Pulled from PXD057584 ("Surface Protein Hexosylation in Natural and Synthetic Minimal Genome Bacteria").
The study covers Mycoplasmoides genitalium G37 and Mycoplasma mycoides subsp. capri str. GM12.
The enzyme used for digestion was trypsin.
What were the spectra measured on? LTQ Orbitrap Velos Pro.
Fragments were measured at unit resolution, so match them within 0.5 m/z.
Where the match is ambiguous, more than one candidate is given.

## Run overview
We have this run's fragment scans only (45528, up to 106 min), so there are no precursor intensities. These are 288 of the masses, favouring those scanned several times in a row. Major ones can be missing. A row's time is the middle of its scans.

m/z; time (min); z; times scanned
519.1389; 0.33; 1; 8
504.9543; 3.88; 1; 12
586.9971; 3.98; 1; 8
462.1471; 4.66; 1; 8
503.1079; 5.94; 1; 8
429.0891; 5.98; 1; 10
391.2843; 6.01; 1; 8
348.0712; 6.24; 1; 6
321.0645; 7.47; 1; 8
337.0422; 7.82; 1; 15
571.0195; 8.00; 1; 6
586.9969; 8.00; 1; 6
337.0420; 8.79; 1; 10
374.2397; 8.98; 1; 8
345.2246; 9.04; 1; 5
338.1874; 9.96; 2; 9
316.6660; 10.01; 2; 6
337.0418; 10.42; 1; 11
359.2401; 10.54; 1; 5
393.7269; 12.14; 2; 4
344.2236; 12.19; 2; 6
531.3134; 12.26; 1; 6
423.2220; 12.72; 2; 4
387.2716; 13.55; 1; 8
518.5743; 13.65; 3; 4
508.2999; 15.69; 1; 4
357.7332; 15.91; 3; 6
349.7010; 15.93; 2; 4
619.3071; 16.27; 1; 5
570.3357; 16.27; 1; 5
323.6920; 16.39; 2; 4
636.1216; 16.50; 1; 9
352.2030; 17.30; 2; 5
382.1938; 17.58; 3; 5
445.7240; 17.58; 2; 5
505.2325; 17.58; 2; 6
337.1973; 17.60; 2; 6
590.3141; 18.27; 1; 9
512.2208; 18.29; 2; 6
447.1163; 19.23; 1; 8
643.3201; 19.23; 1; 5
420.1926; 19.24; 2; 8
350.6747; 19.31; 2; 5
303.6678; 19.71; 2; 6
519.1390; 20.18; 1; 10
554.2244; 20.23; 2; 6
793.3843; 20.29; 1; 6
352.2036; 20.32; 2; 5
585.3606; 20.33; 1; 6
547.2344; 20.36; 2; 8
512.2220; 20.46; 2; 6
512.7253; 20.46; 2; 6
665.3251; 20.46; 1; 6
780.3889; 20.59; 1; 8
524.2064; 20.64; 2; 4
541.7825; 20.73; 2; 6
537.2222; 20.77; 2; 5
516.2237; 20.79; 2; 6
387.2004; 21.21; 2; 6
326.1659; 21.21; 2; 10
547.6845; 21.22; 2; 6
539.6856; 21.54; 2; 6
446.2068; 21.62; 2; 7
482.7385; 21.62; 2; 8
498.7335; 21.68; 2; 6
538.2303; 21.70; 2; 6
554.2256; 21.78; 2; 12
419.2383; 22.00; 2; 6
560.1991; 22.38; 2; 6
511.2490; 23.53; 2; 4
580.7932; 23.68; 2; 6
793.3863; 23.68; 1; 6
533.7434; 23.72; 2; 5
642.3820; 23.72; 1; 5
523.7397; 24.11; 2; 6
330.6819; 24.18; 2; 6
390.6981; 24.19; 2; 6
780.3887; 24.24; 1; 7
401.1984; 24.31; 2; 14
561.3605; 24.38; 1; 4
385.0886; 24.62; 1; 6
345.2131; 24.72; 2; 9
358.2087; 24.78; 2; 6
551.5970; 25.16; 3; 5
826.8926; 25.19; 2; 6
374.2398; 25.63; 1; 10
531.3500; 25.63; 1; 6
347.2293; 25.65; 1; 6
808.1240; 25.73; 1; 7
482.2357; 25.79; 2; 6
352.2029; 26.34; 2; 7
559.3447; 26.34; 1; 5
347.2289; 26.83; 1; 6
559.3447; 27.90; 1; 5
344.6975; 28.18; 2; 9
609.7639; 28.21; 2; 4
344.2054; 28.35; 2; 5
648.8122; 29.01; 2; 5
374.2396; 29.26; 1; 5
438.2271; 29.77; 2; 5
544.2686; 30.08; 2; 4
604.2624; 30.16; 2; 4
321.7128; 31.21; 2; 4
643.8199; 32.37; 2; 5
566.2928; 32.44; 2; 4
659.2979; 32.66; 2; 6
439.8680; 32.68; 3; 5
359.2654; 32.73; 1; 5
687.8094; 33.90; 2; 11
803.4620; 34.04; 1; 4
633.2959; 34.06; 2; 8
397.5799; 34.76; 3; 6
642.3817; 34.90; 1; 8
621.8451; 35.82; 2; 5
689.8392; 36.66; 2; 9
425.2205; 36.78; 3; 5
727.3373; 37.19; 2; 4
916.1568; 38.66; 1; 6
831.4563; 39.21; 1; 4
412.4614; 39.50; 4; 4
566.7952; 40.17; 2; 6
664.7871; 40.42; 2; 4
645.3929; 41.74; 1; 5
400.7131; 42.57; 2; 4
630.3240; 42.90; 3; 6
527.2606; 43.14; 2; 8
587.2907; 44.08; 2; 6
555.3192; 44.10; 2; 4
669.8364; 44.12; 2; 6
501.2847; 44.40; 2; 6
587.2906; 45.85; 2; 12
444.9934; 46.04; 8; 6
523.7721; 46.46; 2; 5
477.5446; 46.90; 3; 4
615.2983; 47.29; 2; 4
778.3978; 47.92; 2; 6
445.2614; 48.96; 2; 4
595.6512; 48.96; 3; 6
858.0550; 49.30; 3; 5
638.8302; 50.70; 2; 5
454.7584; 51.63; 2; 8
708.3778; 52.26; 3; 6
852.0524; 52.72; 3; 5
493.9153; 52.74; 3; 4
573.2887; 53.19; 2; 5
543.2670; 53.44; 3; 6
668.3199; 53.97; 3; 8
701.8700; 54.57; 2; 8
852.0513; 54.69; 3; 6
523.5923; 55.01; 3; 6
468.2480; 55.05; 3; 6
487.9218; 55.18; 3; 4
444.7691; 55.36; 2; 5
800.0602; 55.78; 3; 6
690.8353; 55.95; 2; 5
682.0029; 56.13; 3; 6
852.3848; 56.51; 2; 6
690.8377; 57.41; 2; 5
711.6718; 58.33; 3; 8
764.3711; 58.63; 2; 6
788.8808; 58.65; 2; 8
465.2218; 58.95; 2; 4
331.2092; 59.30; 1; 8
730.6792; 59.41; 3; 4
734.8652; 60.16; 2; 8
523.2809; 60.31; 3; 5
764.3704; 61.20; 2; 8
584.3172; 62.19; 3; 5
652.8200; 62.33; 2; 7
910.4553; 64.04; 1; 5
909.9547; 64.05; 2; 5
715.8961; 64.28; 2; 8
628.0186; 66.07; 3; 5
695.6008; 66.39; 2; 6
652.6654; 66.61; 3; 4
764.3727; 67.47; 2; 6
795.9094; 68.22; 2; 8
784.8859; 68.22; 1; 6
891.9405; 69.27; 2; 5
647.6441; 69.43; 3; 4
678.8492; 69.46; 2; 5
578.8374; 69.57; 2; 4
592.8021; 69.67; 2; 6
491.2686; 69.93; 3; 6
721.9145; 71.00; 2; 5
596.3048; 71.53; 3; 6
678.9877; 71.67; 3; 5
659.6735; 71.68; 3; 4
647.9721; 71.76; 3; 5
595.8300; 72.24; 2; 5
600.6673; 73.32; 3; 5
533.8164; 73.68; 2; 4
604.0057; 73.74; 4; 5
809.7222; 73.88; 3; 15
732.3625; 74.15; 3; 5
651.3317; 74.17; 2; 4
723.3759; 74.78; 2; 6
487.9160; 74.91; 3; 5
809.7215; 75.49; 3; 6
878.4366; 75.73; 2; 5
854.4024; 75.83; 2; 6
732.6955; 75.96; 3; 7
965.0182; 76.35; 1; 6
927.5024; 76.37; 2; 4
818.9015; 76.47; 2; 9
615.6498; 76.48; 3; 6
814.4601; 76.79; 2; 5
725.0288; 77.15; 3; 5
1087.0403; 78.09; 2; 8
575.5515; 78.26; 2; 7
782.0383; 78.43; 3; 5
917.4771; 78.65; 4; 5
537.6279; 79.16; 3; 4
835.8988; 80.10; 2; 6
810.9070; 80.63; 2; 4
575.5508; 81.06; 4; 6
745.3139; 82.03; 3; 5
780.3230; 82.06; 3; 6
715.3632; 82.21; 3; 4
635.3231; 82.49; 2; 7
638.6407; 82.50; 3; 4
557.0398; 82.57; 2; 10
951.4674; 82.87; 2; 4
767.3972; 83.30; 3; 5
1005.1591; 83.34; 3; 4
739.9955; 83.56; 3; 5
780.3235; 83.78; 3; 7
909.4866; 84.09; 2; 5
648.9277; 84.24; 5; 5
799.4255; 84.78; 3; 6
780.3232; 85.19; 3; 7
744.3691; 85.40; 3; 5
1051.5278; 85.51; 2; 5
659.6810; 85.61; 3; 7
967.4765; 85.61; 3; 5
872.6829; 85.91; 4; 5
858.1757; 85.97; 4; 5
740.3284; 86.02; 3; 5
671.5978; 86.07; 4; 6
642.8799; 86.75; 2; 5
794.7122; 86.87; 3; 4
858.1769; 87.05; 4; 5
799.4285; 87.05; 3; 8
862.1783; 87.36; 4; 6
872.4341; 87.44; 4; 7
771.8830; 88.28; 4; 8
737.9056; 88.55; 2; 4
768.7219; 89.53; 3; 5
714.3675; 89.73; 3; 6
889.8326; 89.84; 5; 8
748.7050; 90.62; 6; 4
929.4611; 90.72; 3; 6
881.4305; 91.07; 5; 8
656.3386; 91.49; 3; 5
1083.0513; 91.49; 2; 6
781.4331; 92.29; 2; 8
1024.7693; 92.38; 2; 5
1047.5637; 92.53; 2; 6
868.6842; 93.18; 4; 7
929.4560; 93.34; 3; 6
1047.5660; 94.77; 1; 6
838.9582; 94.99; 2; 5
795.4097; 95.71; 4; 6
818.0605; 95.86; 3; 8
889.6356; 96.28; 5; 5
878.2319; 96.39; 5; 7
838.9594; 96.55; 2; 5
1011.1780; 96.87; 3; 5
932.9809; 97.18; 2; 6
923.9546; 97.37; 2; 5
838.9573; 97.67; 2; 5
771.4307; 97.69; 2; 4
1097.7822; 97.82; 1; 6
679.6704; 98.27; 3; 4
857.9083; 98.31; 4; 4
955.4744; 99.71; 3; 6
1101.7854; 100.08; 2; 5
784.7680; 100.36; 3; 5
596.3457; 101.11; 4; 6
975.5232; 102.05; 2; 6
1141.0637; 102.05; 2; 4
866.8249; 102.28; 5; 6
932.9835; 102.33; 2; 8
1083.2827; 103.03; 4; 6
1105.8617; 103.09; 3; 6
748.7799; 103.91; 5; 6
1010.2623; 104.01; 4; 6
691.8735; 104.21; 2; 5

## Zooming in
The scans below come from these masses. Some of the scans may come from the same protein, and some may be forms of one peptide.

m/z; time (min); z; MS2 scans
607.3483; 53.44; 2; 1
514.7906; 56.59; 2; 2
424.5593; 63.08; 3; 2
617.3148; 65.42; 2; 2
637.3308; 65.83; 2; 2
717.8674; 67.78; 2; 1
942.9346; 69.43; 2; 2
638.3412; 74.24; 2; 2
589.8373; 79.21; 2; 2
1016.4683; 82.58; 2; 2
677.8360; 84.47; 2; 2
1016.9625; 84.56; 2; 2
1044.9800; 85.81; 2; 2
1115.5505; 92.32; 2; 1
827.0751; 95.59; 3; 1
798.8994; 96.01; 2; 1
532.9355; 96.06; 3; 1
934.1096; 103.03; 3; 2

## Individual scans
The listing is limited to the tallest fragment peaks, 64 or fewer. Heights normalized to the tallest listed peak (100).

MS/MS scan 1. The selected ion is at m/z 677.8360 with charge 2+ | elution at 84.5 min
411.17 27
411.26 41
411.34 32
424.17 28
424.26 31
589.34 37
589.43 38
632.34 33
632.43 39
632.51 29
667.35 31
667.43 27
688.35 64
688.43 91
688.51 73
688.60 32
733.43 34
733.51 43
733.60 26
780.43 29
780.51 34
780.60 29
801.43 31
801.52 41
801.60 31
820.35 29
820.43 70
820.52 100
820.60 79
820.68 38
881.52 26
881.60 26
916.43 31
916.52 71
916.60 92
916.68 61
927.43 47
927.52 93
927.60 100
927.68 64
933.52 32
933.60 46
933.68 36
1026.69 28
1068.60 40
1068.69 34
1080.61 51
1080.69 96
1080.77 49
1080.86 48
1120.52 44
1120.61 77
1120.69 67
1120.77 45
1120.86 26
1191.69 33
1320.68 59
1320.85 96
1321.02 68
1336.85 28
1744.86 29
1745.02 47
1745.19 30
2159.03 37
Annotated peaks: y5 589.43, y6 +V 688.43, y7 +I 801.52, y8 +D 916.60, y10 +GF 1120.61, y11 +A 1191.69, b6 667.35, b8 +VD 881.52, a4 411.17
Candidate peptides:
1. YAGFDIVDDAIR: 90%

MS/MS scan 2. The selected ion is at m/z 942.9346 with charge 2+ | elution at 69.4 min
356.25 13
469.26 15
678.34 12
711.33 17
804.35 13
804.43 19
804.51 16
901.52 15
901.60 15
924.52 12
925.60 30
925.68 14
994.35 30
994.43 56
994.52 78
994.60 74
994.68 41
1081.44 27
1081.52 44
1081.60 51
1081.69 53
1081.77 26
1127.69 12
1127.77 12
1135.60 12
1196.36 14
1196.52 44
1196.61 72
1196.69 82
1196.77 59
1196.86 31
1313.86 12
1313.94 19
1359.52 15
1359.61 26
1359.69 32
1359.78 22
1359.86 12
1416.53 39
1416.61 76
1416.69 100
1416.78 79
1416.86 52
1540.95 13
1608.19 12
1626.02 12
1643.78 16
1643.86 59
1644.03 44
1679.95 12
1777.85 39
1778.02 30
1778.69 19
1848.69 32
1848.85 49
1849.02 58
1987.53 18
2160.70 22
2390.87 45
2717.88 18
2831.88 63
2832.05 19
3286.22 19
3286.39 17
Annotated peaks: y8 994.52, y9 +S 1081.69, y10 +D 1196.69, y11 +Y 1359.69, y12 +G 1416.69, y14 +NL 1643.86, b3 +LQN 356.25, b4 +L 469.26, b7 +GYD 804.43, b10 +SPF 1135.60
Candidate peptides:
1. LQNLGYDSPFSEEETR: 90%

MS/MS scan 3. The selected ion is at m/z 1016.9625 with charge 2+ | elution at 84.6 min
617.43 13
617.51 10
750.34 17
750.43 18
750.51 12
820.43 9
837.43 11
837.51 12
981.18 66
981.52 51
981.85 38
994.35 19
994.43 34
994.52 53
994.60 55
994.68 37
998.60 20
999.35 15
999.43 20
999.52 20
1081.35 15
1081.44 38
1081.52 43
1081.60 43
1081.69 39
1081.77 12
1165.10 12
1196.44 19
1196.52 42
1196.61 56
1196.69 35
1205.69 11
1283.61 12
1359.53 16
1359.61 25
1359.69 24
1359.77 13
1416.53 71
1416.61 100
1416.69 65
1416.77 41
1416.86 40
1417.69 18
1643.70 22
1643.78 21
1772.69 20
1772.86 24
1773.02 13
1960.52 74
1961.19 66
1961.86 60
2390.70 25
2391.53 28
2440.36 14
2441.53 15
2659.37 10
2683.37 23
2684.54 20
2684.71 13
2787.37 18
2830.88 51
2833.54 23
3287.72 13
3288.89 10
Against scan 2, the neutral mass is about 148.06 Da heavier. Recurring here: that scan's y8, y9, y10, y11, y12 and y14. Moved by the same mass: that scan's b4 to 617.43 (b5 here), b10 to 1283.61 (b11 here).
Annotated peaks: y6 750.43, y8 +PF 994.60, y9 +S 1081.52, y10 +D 1196.61, y11 +Y 1359.61, y12 +G 1416.61, y14 +NL 1643.70, y15 +Q[+0.9840] 1772.86, b5 617.43, b7 +GY 837.51, b11 1283.61, b7-NH3 820.43
Candidate peptides:
1. FLQ[+0.9840]NLGYDSPFSEEETR: 80%
2. FLQN[+0.9840]LGYDSPFSEEETR: 10%
These differ only in where the modification sits.

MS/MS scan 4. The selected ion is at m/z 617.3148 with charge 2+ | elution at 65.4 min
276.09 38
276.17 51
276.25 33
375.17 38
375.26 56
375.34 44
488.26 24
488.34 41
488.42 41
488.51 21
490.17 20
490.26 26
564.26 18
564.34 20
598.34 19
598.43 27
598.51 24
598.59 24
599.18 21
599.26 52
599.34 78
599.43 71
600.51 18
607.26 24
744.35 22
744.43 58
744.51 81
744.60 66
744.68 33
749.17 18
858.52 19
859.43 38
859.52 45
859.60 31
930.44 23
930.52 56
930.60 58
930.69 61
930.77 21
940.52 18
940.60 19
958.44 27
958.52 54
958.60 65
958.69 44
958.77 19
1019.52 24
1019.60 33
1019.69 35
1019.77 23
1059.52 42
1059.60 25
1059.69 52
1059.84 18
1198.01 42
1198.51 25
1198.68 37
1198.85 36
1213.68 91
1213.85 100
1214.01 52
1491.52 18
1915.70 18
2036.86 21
Annotated peaks: y3 +VTR 375.26, y4 +L 488.34, y6 +QQ 744.51, y7 +W 930.69, y8 +E 1059.69, b4 490.26, b7 +QQL 859.52, b8 +V 958.60, y5-H2O 598.43, b8-H2O 940.60, y2 or a3 276.09
Candidate peptides:
1. SSEWQQLVTR: 99%

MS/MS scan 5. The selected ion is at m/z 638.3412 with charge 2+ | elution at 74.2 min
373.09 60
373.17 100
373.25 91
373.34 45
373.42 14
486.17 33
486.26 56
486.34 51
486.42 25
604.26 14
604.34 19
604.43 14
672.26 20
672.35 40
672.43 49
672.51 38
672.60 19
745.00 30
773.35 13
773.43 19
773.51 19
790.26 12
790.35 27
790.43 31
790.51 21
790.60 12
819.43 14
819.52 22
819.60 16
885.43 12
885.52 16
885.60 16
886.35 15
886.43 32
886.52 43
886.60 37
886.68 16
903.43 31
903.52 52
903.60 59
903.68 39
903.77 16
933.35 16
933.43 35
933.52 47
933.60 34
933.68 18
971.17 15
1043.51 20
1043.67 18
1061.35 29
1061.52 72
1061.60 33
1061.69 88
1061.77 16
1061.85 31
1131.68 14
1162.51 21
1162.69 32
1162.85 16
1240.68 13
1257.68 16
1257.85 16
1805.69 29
Annotated peaks: y3 +PEK 373.17, y4 +L 486.26, y5 +W 672.43, y6 +F 819.52, y7 +N 933.52, y8 +Q 1061.69, y9 +T 1162.69, b5 604.34, b6 +W 790.43, b7 +L 903.60, y8-H2O 1043.51, b6-NH3 773.51, b7-H2O 885.52
Candidate peptides:
1. ITQNFWLPEK: 99%

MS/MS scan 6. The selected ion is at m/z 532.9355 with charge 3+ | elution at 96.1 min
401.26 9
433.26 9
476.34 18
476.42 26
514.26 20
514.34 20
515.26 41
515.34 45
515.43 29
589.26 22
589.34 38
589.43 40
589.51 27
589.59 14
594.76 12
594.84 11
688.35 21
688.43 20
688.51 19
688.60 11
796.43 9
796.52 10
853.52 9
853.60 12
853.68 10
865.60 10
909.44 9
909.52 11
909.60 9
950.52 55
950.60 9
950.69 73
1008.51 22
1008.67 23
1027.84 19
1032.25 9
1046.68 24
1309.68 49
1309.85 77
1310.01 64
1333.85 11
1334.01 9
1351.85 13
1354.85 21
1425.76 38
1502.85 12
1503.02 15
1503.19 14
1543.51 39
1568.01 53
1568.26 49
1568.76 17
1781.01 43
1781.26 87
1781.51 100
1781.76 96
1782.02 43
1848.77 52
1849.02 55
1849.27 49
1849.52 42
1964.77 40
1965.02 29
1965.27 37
Relative to scan 1, the neutral mass is about 242.13 Da heavier. Recurring here: scan 1's y5 and y6. Shifted by that mass: that scan's b6 to 909.52 (b8 here).
Annotated peaks: y5 589.43, y6 +V 688.35, y7^2 +I 401.26, y12 1354.85, b7 796.52, b8 +I 909.52, b9 +V 1008.67, b12 +DDA 1309.85, y9-NH3 1046.68
Candidate peptides:
1. ELYAGFDIVDDAIR: 90%

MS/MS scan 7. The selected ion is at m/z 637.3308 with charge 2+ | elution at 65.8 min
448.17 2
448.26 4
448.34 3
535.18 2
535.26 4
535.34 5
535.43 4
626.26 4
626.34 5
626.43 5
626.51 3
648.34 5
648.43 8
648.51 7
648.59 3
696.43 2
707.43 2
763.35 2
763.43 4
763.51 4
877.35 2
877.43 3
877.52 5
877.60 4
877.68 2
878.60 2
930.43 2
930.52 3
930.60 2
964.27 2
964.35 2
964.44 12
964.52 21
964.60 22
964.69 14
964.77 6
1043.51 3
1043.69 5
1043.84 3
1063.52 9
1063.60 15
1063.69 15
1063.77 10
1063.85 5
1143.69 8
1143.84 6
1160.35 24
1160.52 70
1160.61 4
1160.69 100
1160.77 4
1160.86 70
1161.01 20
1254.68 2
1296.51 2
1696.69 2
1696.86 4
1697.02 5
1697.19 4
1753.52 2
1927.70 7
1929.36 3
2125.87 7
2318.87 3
Annotated peaks: y3 +SWR 448.26, y4 +S 535.34, y5 +L 648.43, y6 +D 763.43, y7 +N 877.52, y8 +S 964.60, y9 +V 1063.69, y10 +P 1160.69, b6 626.34, y10-NH3 1143.69
Candidate peptides:
1. IPVSNDLSSWR: 90%

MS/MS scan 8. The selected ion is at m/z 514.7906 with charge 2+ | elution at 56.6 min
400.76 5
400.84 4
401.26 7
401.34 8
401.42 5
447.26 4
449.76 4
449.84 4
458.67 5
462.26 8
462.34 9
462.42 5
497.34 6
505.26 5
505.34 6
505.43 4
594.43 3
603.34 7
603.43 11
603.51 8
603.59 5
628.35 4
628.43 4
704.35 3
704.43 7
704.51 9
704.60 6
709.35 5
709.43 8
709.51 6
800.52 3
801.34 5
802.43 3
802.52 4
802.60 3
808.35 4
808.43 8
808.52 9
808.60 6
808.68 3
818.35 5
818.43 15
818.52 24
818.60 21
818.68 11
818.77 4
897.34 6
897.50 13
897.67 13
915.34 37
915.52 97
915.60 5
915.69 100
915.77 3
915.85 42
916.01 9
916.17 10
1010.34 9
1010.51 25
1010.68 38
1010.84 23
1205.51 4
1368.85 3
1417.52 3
Annotated peaks: y3 +IIR 401.34, y5 +SD 603.43, y6 +T 704.51, y7 +N 818.52, y8 +P 915.69, b6 628.35, y7-H2O 800.52, y8-H2O 897.50
Candidate peptides:
1. LPNTSDIIR: 98%

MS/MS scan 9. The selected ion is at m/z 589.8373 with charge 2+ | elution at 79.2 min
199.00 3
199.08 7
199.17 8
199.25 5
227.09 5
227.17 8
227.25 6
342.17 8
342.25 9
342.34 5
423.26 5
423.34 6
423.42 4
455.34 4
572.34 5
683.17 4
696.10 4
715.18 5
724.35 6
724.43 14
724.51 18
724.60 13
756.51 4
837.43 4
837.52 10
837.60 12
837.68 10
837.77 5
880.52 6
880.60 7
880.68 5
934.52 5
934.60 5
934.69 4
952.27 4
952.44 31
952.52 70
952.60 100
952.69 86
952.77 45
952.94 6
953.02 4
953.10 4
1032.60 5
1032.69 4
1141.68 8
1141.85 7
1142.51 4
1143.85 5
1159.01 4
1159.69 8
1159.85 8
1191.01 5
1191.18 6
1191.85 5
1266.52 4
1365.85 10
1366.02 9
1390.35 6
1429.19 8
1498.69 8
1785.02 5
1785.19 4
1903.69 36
Annotated peaks: y3 +YLK 423.34, y6 +ETA 724.51, y7 +L 837.60, y8 +D 952.60, b2 +LI 227.17, b3 +D 342.25, b4 +L 455.34, b7 +ETA 756.51, b9 +YL 1032.60, y8-H2O 934.60, a2 199.17
Candidate peptides:
1. LIDLETAYLK: 65%
2. anything else: 35%

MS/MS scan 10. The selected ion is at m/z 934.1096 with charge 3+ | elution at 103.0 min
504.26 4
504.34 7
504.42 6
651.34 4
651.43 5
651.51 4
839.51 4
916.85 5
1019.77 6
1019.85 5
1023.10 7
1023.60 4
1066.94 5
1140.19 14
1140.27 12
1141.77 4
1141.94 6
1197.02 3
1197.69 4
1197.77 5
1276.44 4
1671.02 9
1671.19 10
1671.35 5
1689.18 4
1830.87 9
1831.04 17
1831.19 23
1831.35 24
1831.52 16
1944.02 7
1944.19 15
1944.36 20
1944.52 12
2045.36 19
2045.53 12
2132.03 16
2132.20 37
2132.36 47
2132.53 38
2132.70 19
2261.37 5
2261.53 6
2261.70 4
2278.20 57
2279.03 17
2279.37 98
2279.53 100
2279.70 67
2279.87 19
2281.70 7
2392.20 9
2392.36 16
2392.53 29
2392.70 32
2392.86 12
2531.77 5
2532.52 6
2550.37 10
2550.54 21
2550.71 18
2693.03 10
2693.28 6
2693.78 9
Annotated peaks: y14 1671.19, y15 +C[+57.0215] 1831.19, y16 +L 1944.36, y17 +T 2045.36, y17^2 1023.10, y18 +S 2132.36, y18^2 1066.94, y19 +F 2279.53, y19^2 1140.19, y20 +I 2392.53, y20^2 1197.02, y22 +GT 2550.54, y19-H2O 2261.37, y22-H2O 2532.52, b5-H2O 504.42, b6-H2O 651.51
Candidate peptides:
1. SYGTIFSTLC[+57.0215]SSEQIEEAHEWVVK: 90%

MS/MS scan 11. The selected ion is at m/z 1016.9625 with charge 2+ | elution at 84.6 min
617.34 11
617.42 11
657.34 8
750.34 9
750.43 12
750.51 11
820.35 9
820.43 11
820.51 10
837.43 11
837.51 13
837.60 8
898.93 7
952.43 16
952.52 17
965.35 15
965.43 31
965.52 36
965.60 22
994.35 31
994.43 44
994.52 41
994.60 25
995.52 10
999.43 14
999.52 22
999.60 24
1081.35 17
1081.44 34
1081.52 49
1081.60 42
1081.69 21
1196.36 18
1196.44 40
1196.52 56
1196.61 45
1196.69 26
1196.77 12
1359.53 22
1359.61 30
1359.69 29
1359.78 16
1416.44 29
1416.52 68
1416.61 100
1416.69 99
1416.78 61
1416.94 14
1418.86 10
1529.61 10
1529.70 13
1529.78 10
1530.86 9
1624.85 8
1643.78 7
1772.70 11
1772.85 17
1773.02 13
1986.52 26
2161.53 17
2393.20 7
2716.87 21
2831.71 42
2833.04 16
Against scan 2, this peptide measures about 148.06 Da heavier. The peaks in common include that scan's y8, y9, y10, y11, y12 and y14. Shifted by that mass: that scan's b4 to 617.34 (b5 here), b7 to 952.52 (b8 here).
Annotated peaks: y6 750.43, y8 +PF 994.43, y9 +S 1081.52, y10 +D 1196.52, y11 +Y 1359.61, y12 +G 1416.61, y13 +L 1529.70, y14 +N 1643.78, y15 +Q[+0.9840] 1772.85, b5 617.34, b7 +GY 837.51, b8 +D 952.52, b6-NH3 657.34, b7-NH3 820.43
Candidate peptides:
1. FLQ[+0.9840]NLGYDSPFSEEETR: 85%
2. FLQN[+0.9840]LGYDSPFSEEETR: 15%
These differ only in where the modification sits.

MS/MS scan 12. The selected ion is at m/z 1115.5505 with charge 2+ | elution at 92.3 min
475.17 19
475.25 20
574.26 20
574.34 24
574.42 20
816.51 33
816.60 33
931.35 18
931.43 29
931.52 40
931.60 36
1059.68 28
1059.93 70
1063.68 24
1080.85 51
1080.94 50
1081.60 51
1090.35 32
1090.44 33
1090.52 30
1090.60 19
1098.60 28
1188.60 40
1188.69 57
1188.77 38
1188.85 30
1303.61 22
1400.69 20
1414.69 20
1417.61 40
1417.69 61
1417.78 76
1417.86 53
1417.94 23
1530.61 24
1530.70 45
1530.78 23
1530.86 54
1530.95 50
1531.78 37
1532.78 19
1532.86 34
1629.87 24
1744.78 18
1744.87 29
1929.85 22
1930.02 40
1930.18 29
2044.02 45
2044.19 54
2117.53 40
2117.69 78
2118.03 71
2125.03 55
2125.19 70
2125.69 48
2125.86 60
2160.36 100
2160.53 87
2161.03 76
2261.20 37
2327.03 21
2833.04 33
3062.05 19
Annotated peaks: y3 +WNR 475.25, y4 +V 574.34, y6 +LE 816.51, y7 +D 931.52, y8 +K 1059.93, y9 +E 1188.69, y10 +D 1303.61, y11 +N 1417.78, y12 +I 1530.86, y13 +V 1629.87, y15 +WN 1930.02, y16 +N 2044.19, b12 1414.69, y11-NH3 1400.69
Candidate peptides:
1. SVNWNVINDEKDLEVWNR: 99%

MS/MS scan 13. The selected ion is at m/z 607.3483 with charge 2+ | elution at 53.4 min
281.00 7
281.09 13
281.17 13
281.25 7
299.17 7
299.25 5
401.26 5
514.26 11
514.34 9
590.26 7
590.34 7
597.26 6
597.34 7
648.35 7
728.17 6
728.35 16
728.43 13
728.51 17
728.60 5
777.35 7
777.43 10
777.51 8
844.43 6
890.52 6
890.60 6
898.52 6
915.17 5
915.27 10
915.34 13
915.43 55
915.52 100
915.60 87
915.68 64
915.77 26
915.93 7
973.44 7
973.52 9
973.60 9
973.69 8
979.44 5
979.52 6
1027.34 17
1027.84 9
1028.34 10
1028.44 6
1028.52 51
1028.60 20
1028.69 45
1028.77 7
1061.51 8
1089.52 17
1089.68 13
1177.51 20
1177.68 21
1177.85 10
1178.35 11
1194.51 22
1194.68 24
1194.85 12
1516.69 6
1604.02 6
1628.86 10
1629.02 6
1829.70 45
Annotated peaks: y3 +IIR 401.26, y8 915.52, y9 +L 1028.52, b3 +GKL 299.17, b3-H2O 281.09
Candidate peptides:
1. GKLPNTSDIIR: 40%
2. anything else: 60%

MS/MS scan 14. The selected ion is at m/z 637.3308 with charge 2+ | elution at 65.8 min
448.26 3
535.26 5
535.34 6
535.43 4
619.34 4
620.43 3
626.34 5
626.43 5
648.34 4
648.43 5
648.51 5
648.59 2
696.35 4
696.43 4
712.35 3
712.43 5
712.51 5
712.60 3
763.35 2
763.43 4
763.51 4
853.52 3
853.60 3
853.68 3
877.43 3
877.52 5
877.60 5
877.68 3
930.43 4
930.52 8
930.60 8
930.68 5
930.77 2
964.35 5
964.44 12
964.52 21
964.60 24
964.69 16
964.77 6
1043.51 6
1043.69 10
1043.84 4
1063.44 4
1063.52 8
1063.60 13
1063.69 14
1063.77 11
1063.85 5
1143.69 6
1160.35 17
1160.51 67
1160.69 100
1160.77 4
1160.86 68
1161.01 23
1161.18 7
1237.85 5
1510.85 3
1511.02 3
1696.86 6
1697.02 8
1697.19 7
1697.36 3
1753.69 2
Same precursor as scan 7 and at about the same time. Shared peaks include that scan's y3, y4, y5, y6, y7, y8, y9 and y10.
Annotated peaks: y3 +SWR 448.26, y4 +S 535.34, y5 +L 648.43, y6 +D 763.43, y7 +N 877.60, y8 +S 964.60, y9 +V 1063.69, y10 +P 1160.69, b6 626.34, y10-NH3 1143.69
Candidate peptides:
1. IPVSNDLSSWR: 90%

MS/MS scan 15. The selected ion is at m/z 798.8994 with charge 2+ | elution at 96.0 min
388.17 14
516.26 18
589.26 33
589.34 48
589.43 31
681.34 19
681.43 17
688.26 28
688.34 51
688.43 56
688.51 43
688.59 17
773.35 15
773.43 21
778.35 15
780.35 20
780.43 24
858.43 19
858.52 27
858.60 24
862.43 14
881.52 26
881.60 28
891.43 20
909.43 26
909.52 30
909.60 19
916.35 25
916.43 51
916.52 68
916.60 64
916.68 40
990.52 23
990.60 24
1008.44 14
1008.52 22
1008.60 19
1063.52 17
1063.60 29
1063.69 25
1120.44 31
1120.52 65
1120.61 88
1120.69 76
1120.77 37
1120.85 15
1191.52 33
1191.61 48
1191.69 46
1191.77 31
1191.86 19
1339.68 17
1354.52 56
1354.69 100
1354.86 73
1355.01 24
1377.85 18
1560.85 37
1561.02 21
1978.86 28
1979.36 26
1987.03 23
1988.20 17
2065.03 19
Same neutral mass as scan 6, in a different charge state and at about the same time. The peaks in common include scan 6's b8, b9, y5, y6 and y12.
Annotated peaks: y5 589.34, y6 +V 688.43, y8 +DI 916.52, y9 +F 1063.60, y10 +G 1120.61, y11 +A 1191.61, y12 +Y 1354.69, b6 681.34, b8 +DI 909.52, b9 +V 1008.52, b3-H2O 388.17, b5-H2O 516.26, b7-H2O 778.35, b8-H2O 891.43, b9-H2O 990.60, a8 881.52
Candidate peptides:
1. ELYAGFDIVDDAIR: 99%

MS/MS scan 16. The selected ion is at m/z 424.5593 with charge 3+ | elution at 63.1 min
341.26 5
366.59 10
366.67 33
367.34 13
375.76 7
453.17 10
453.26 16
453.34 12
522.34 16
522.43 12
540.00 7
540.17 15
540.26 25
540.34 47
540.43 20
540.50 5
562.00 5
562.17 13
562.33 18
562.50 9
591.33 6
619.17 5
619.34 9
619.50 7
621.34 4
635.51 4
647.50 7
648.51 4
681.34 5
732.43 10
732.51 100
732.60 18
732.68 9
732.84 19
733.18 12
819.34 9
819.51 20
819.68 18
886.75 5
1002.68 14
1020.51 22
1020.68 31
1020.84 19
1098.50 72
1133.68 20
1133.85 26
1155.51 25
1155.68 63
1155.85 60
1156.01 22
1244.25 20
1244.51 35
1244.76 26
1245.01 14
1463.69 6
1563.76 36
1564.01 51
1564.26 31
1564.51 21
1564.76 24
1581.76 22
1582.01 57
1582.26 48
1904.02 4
Annotated peaks: y4 522.34, y5 +I 635.51, y6 +P 732.51, y6^2 366.67, y7 +S 819.51, b4 453.26, b5 +S 540.34, b7^2 +PI 375.76, b6-H2O 619.34
Candidate peptides:
1. HESVSPIEFVK: 45%
2. anything else: 55%

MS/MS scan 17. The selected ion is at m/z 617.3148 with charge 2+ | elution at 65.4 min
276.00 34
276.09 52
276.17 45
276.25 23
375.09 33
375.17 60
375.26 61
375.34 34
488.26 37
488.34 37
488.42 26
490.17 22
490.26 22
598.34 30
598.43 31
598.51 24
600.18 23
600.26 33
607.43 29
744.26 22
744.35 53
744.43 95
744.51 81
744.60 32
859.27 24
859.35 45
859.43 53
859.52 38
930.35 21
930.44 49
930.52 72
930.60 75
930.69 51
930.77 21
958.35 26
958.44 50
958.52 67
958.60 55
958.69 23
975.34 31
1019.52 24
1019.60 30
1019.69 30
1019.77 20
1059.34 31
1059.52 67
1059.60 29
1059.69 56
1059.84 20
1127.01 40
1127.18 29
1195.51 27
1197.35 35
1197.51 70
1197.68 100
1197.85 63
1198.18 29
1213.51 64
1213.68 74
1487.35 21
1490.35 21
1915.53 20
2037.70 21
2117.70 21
Same precursor as scan 4 and at about the same time. Shared peaks include that scan's b4, b7, b8, y3, y4, y6, y7 and y8.
Annotated peaks: y2 +TR 276.25, y3 +V 375.26, y4 +L 488.34, y6 +QQ 744.43, y7 +W 930.60, y8 +E 1059.52, b4 490.17, b7 +QQL 859.43, b8 +V 958.52, y5-H2O 598.51, b5-H2O 600.26
Candidate peptides:
1. SSEWQQLVTR: 99%

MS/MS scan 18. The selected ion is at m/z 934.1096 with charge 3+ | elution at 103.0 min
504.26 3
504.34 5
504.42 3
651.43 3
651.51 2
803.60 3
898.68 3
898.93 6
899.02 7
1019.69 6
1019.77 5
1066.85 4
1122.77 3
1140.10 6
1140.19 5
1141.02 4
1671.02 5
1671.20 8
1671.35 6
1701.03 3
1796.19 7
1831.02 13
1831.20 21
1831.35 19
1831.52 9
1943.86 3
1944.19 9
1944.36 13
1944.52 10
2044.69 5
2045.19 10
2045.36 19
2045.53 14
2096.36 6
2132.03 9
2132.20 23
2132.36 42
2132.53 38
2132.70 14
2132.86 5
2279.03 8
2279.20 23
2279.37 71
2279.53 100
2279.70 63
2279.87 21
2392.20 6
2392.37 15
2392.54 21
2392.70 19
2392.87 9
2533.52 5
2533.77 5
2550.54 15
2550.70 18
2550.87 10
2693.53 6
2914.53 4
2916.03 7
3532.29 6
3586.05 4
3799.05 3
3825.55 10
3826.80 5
Same precursor as scan 10 and at about the same time. The peaks in common include scan 10's y16, y17, y18, y18^2, y19, y19^2, y20 and y22.
Annotated peaks: y14 1671.20, y15 +C[+57.0215] 1831.20, y16 +L 1944.36, y17 +T 2045.36, y18 +S 2132.36, y18^2 1066.85, y19 +F 2279.53, y19^2 1140.10, y20 +I 2392.54, y22 +GT 2550.70, y22-NH3 2533.52, b5-H2O 504.42, b6-H2O 651.43
Candidate peptides:
1. SYGTIFSTLC[+57.0215]SSEQIEEAHEWVVK: 90%

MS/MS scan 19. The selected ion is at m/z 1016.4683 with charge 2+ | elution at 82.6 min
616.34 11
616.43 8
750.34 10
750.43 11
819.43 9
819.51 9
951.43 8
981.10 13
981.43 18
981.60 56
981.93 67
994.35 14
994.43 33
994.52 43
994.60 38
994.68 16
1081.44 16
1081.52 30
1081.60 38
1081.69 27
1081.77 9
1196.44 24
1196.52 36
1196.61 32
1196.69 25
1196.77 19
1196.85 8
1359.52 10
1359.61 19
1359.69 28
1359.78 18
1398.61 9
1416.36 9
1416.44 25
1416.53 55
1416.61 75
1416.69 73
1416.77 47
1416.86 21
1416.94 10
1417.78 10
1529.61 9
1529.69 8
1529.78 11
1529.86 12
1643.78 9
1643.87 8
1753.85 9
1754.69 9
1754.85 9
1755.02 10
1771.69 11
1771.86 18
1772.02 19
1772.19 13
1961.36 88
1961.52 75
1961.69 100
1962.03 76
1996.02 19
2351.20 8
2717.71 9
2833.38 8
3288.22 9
Compared with scan 11, the neutral mass is about 0.99 Da lighter. Shared peaks include scan 11's y6, y8, y9, y10, y11, y12, y13 and y14.
Annotated peaks: y6 750.43, y8 +PF 994.52, y9 +S 1081.60, y10 +D 1196.52, y11 +Y 1359.69, y12 +G 1416.61, y13 +L 1529.86, y14 +N 1643.78, y15 +Q 1772.02, b5 616.34, b8 +GYD 951.43, y12-H2O 1398.61, y15-H2O 1753.85, b7-NH3 819.43, y15-H2O isotope 1754.69
Candidate peptides:
1. FLQNLGYDSPFSEEETR: 90%

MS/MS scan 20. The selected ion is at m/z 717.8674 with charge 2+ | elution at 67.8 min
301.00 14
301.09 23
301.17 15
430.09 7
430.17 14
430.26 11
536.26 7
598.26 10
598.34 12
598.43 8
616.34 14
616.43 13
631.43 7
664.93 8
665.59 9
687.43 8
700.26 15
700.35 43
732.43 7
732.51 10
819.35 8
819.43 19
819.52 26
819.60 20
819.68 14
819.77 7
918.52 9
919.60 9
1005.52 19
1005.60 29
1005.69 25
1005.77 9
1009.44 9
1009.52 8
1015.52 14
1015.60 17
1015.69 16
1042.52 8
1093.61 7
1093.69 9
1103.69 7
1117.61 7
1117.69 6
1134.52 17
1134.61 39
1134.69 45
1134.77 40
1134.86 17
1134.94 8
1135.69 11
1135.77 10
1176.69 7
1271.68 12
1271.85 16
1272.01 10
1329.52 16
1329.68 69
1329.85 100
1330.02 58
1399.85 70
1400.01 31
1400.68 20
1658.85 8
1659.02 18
Annotated peaks: y6 732.51, y7 +S 819.52, y8 +V 918.52, y9 +S 1005.60, y10 +E 1134.69, y11 +H 1271.85, b2 +YH 301.09, b3 +E 430.17, b5 +SV 616.34, b9 1042.52, y10-NH3 1117.61, b5-H2O 598.34
Candidate peptides:
1. YHESVSPIEFVK: 90%

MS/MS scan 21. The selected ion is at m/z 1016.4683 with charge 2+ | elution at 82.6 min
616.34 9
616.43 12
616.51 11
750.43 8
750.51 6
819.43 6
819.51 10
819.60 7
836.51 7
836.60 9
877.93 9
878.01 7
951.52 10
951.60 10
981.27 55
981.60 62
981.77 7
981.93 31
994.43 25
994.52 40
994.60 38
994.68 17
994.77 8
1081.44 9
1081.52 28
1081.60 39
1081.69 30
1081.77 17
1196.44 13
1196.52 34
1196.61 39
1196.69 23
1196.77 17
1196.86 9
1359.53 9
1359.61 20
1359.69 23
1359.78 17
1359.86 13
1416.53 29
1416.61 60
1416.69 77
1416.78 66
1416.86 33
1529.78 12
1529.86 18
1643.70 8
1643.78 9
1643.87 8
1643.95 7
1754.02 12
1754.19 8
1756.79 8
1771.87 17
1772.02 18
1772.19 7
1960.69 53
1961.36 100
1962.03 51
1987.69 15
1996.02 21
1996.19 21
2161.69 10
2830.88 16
The same precursor as scan 19 and at about the same time. The peaks in common include scan 19's y8, y9, y10, y11, y12, y13, y14 and y15.
Annotated peaks: y6 750.43, y8 +PF 994.52, y9 +S 1081.60, y10 +D 1196.61, y11 +Y 1359.69, y12 +G 1416.69, y13 +L 1529.86, y14 +N 1643.78, y15 +Q 1772.02, b5 616.43, b7 +GY 836.60, b8 +D 951.60, b15 1756.79, b7-NH3 819.51
Candidate peptides:
1. FLQNLGYDSPFSEEETR: 90%

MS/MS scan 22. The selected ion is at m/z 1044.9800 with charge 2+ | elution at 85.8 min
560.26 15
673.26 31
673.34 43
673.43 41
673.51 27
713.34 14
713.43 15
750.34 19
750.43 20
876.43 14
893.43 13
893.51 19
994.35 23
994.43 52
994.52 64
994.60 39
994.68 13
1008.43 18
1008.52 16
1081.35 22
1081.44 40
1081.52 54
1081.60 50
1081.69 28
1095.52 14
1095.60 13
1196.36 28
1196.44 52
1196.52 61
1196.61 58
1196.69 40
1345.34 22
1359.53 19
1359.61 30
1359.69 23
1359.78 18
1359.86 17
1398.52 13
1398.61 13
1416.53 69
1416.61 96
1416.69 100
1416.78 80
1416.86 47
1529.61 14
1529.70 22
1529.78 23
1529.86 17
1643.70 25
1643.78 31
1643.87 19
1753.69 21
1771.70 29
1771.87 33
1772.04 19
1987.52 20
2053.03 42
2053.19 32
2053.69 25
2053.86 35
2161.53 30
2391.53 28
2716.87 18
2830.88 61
Compared with scan 19, this peptide measures about 57.02 Da heavier. Recurring here: that scan's y8, y9, y10, y11, y12, y13, y14 and y15. Shifted by that mass: that scan's b5 to 673.34, b8 to 1008.43.
Annotated peaks: y6 750.43, y8 +PF 994.52, y9 +S 1081.52, y10 +D 1196.52, y11 +Y 1359.61, y12 +G 1416.69, y13 +L 1529.78, y14 +N 1643.78, y15 +Q 1771.87, b4 560.26, b5 +L 673.34, b7 +GY 893.51, b8 +D 1008.43, b9 +S 1095.52, y15-H2O 1753.69, b6-NH3 713.43, b7-NH3 876.43
Candidate peptides:
1. [+57.0215]-FLQNLGYDSPFSEEETR: 65%
2. anything else: 35%

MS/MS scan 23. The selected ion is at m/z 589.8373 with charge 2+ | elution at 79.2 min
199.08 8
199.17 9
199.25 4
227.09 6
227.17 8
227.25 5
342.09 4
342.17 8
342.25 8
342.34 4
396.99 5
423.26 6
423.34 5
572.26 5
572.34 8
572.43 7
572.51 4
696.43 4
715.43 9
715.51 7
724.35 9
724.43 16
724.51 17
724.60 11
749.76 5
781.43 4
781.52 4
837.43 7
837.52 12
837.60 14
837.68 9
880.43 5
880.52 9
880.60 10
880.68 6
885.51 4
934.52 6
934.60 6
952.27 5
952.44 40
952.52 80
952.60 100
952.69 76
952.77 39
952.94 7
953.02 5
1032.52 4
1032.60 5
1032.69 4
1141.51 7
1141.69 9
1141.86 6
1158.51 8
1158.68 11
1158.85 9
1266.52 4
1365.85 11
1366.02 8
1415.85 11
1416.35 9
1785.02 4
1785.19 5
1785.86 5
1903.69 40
Annotated peaks: y3 +YLK 423.26, y6 +ETA 724.51, y7 +L 837.60, y8 +D 952.60, b2 +LI 227.17, b3 +D 342.17, b9 1032.60, y8-H2O 934.60, a2 199.17
Candidate peptides:
1. LIDLETAYLK: 55%
2. anything else: 45%

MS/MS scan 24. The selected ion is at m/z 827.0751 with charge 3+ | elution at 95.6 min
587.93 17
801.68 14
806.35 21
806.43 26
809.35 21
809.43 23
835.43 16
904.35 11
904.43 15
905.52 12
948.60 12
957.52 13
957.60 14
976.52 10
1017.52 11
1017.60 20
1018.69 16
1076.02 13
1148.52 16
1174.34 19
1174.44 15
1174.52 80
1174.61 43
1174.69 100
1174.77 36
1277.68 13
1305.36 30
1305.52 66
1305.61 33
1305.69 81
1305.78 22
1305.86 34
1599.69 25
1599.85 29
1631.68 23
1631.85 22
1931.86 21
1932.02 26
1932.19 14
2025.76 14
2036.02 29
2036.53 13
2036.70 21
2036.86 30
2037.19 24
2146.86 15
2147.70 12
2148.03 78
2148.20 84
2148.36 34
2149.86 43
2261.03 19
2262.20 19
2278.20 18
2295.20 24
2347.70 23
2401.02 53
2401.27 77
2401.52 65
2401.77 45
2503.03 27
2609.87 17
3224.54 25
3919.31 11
Annotated peaks: y7 835.43, y8 +I 948.60, y10 +PE 1174.69, y10^2 587.93, y16 1932.02, y18 +SE 2148.20, y19 +F 2295.20, y19^2 1148.52, b7 806.43, b11 1305.69, b17^2 1017.60, b18 +L 2146.86, y16-H2O^2 957.60, y19-NH3 2278.20, b18 isotope 2147.70
Candidate peptides:
1. SPFSEEETRIEPEIFNQLSAR: 65%
2. anything else: 35%

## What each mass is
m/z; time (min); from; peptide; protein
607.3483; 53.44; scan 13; GKLPNTSDIIR (only a guess); nrdF, if the peptide is right
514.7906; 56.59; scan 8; LPNTSDIIR; nrdF
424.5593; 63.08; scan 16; HESVSPIEFVK (only a guess); nrdF, if the peptide is right
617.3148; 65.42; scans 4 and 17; SSEWQQLVTR; nrdF
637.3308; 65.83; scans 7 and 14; IPVSNDLSSWR; nrdF
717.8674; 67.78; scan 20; YHESVSPIEFVK; nrdF
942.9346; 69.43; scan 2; LQNLGYDSPFSEEETR; nrdF
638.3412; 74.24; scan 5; ITQNFWLPEK; nrdF
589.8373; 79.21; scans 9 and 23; LIDLETAYLK (uncertain); nrdF, if the peptide is right
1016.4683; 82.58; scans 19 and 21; FLQNLGYDSPFSEEETR; nrdF
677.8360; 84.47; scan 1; YAGFDIVDDAIR; nrdF
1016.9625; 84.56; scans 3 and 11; FLQ[+0.9840]NLGYDSPFSEEETR (site uncertain); nrdF
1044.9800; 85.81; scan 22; [+57.0215]-FLQNLGYDSPFSEEETR (uncertain); nrdF, if the peptide is right
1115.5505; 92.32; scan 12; SVNWNVINDEKDLEVWNR; nrdF
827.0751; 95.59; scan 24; SPFSEEETRIEPEIFNQLSAR (uncertain); nrdF, if the peptide is right
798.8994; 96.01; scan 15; ELYAGFDIVDDAIR; nrdF
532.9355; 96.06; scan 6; ELYAGFDIVDDAIR; nrdF
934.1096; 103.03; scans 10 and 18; SYGTIFSTLC[+57.0215]SSEQIEEAHEWVVK; nrdF

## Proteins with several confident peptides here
- Scans 1, 2, 3, 4, 5, 6, 7, 8, 10, 11, 12, 14, 15, 17, 18, 19, 20 and 21: 11 peptides of ribonucleoside-diphosphate reductase (nrdF, A0AAE2EI34, Mycoplasma mycoides). These scans cover residues 8-19, 28-66, 69-78, 124-147, 198-206, 259-272 and 281-297 of its 339 residues. Scans 9, 13, 16, 22, 23 and 24 may belong here too.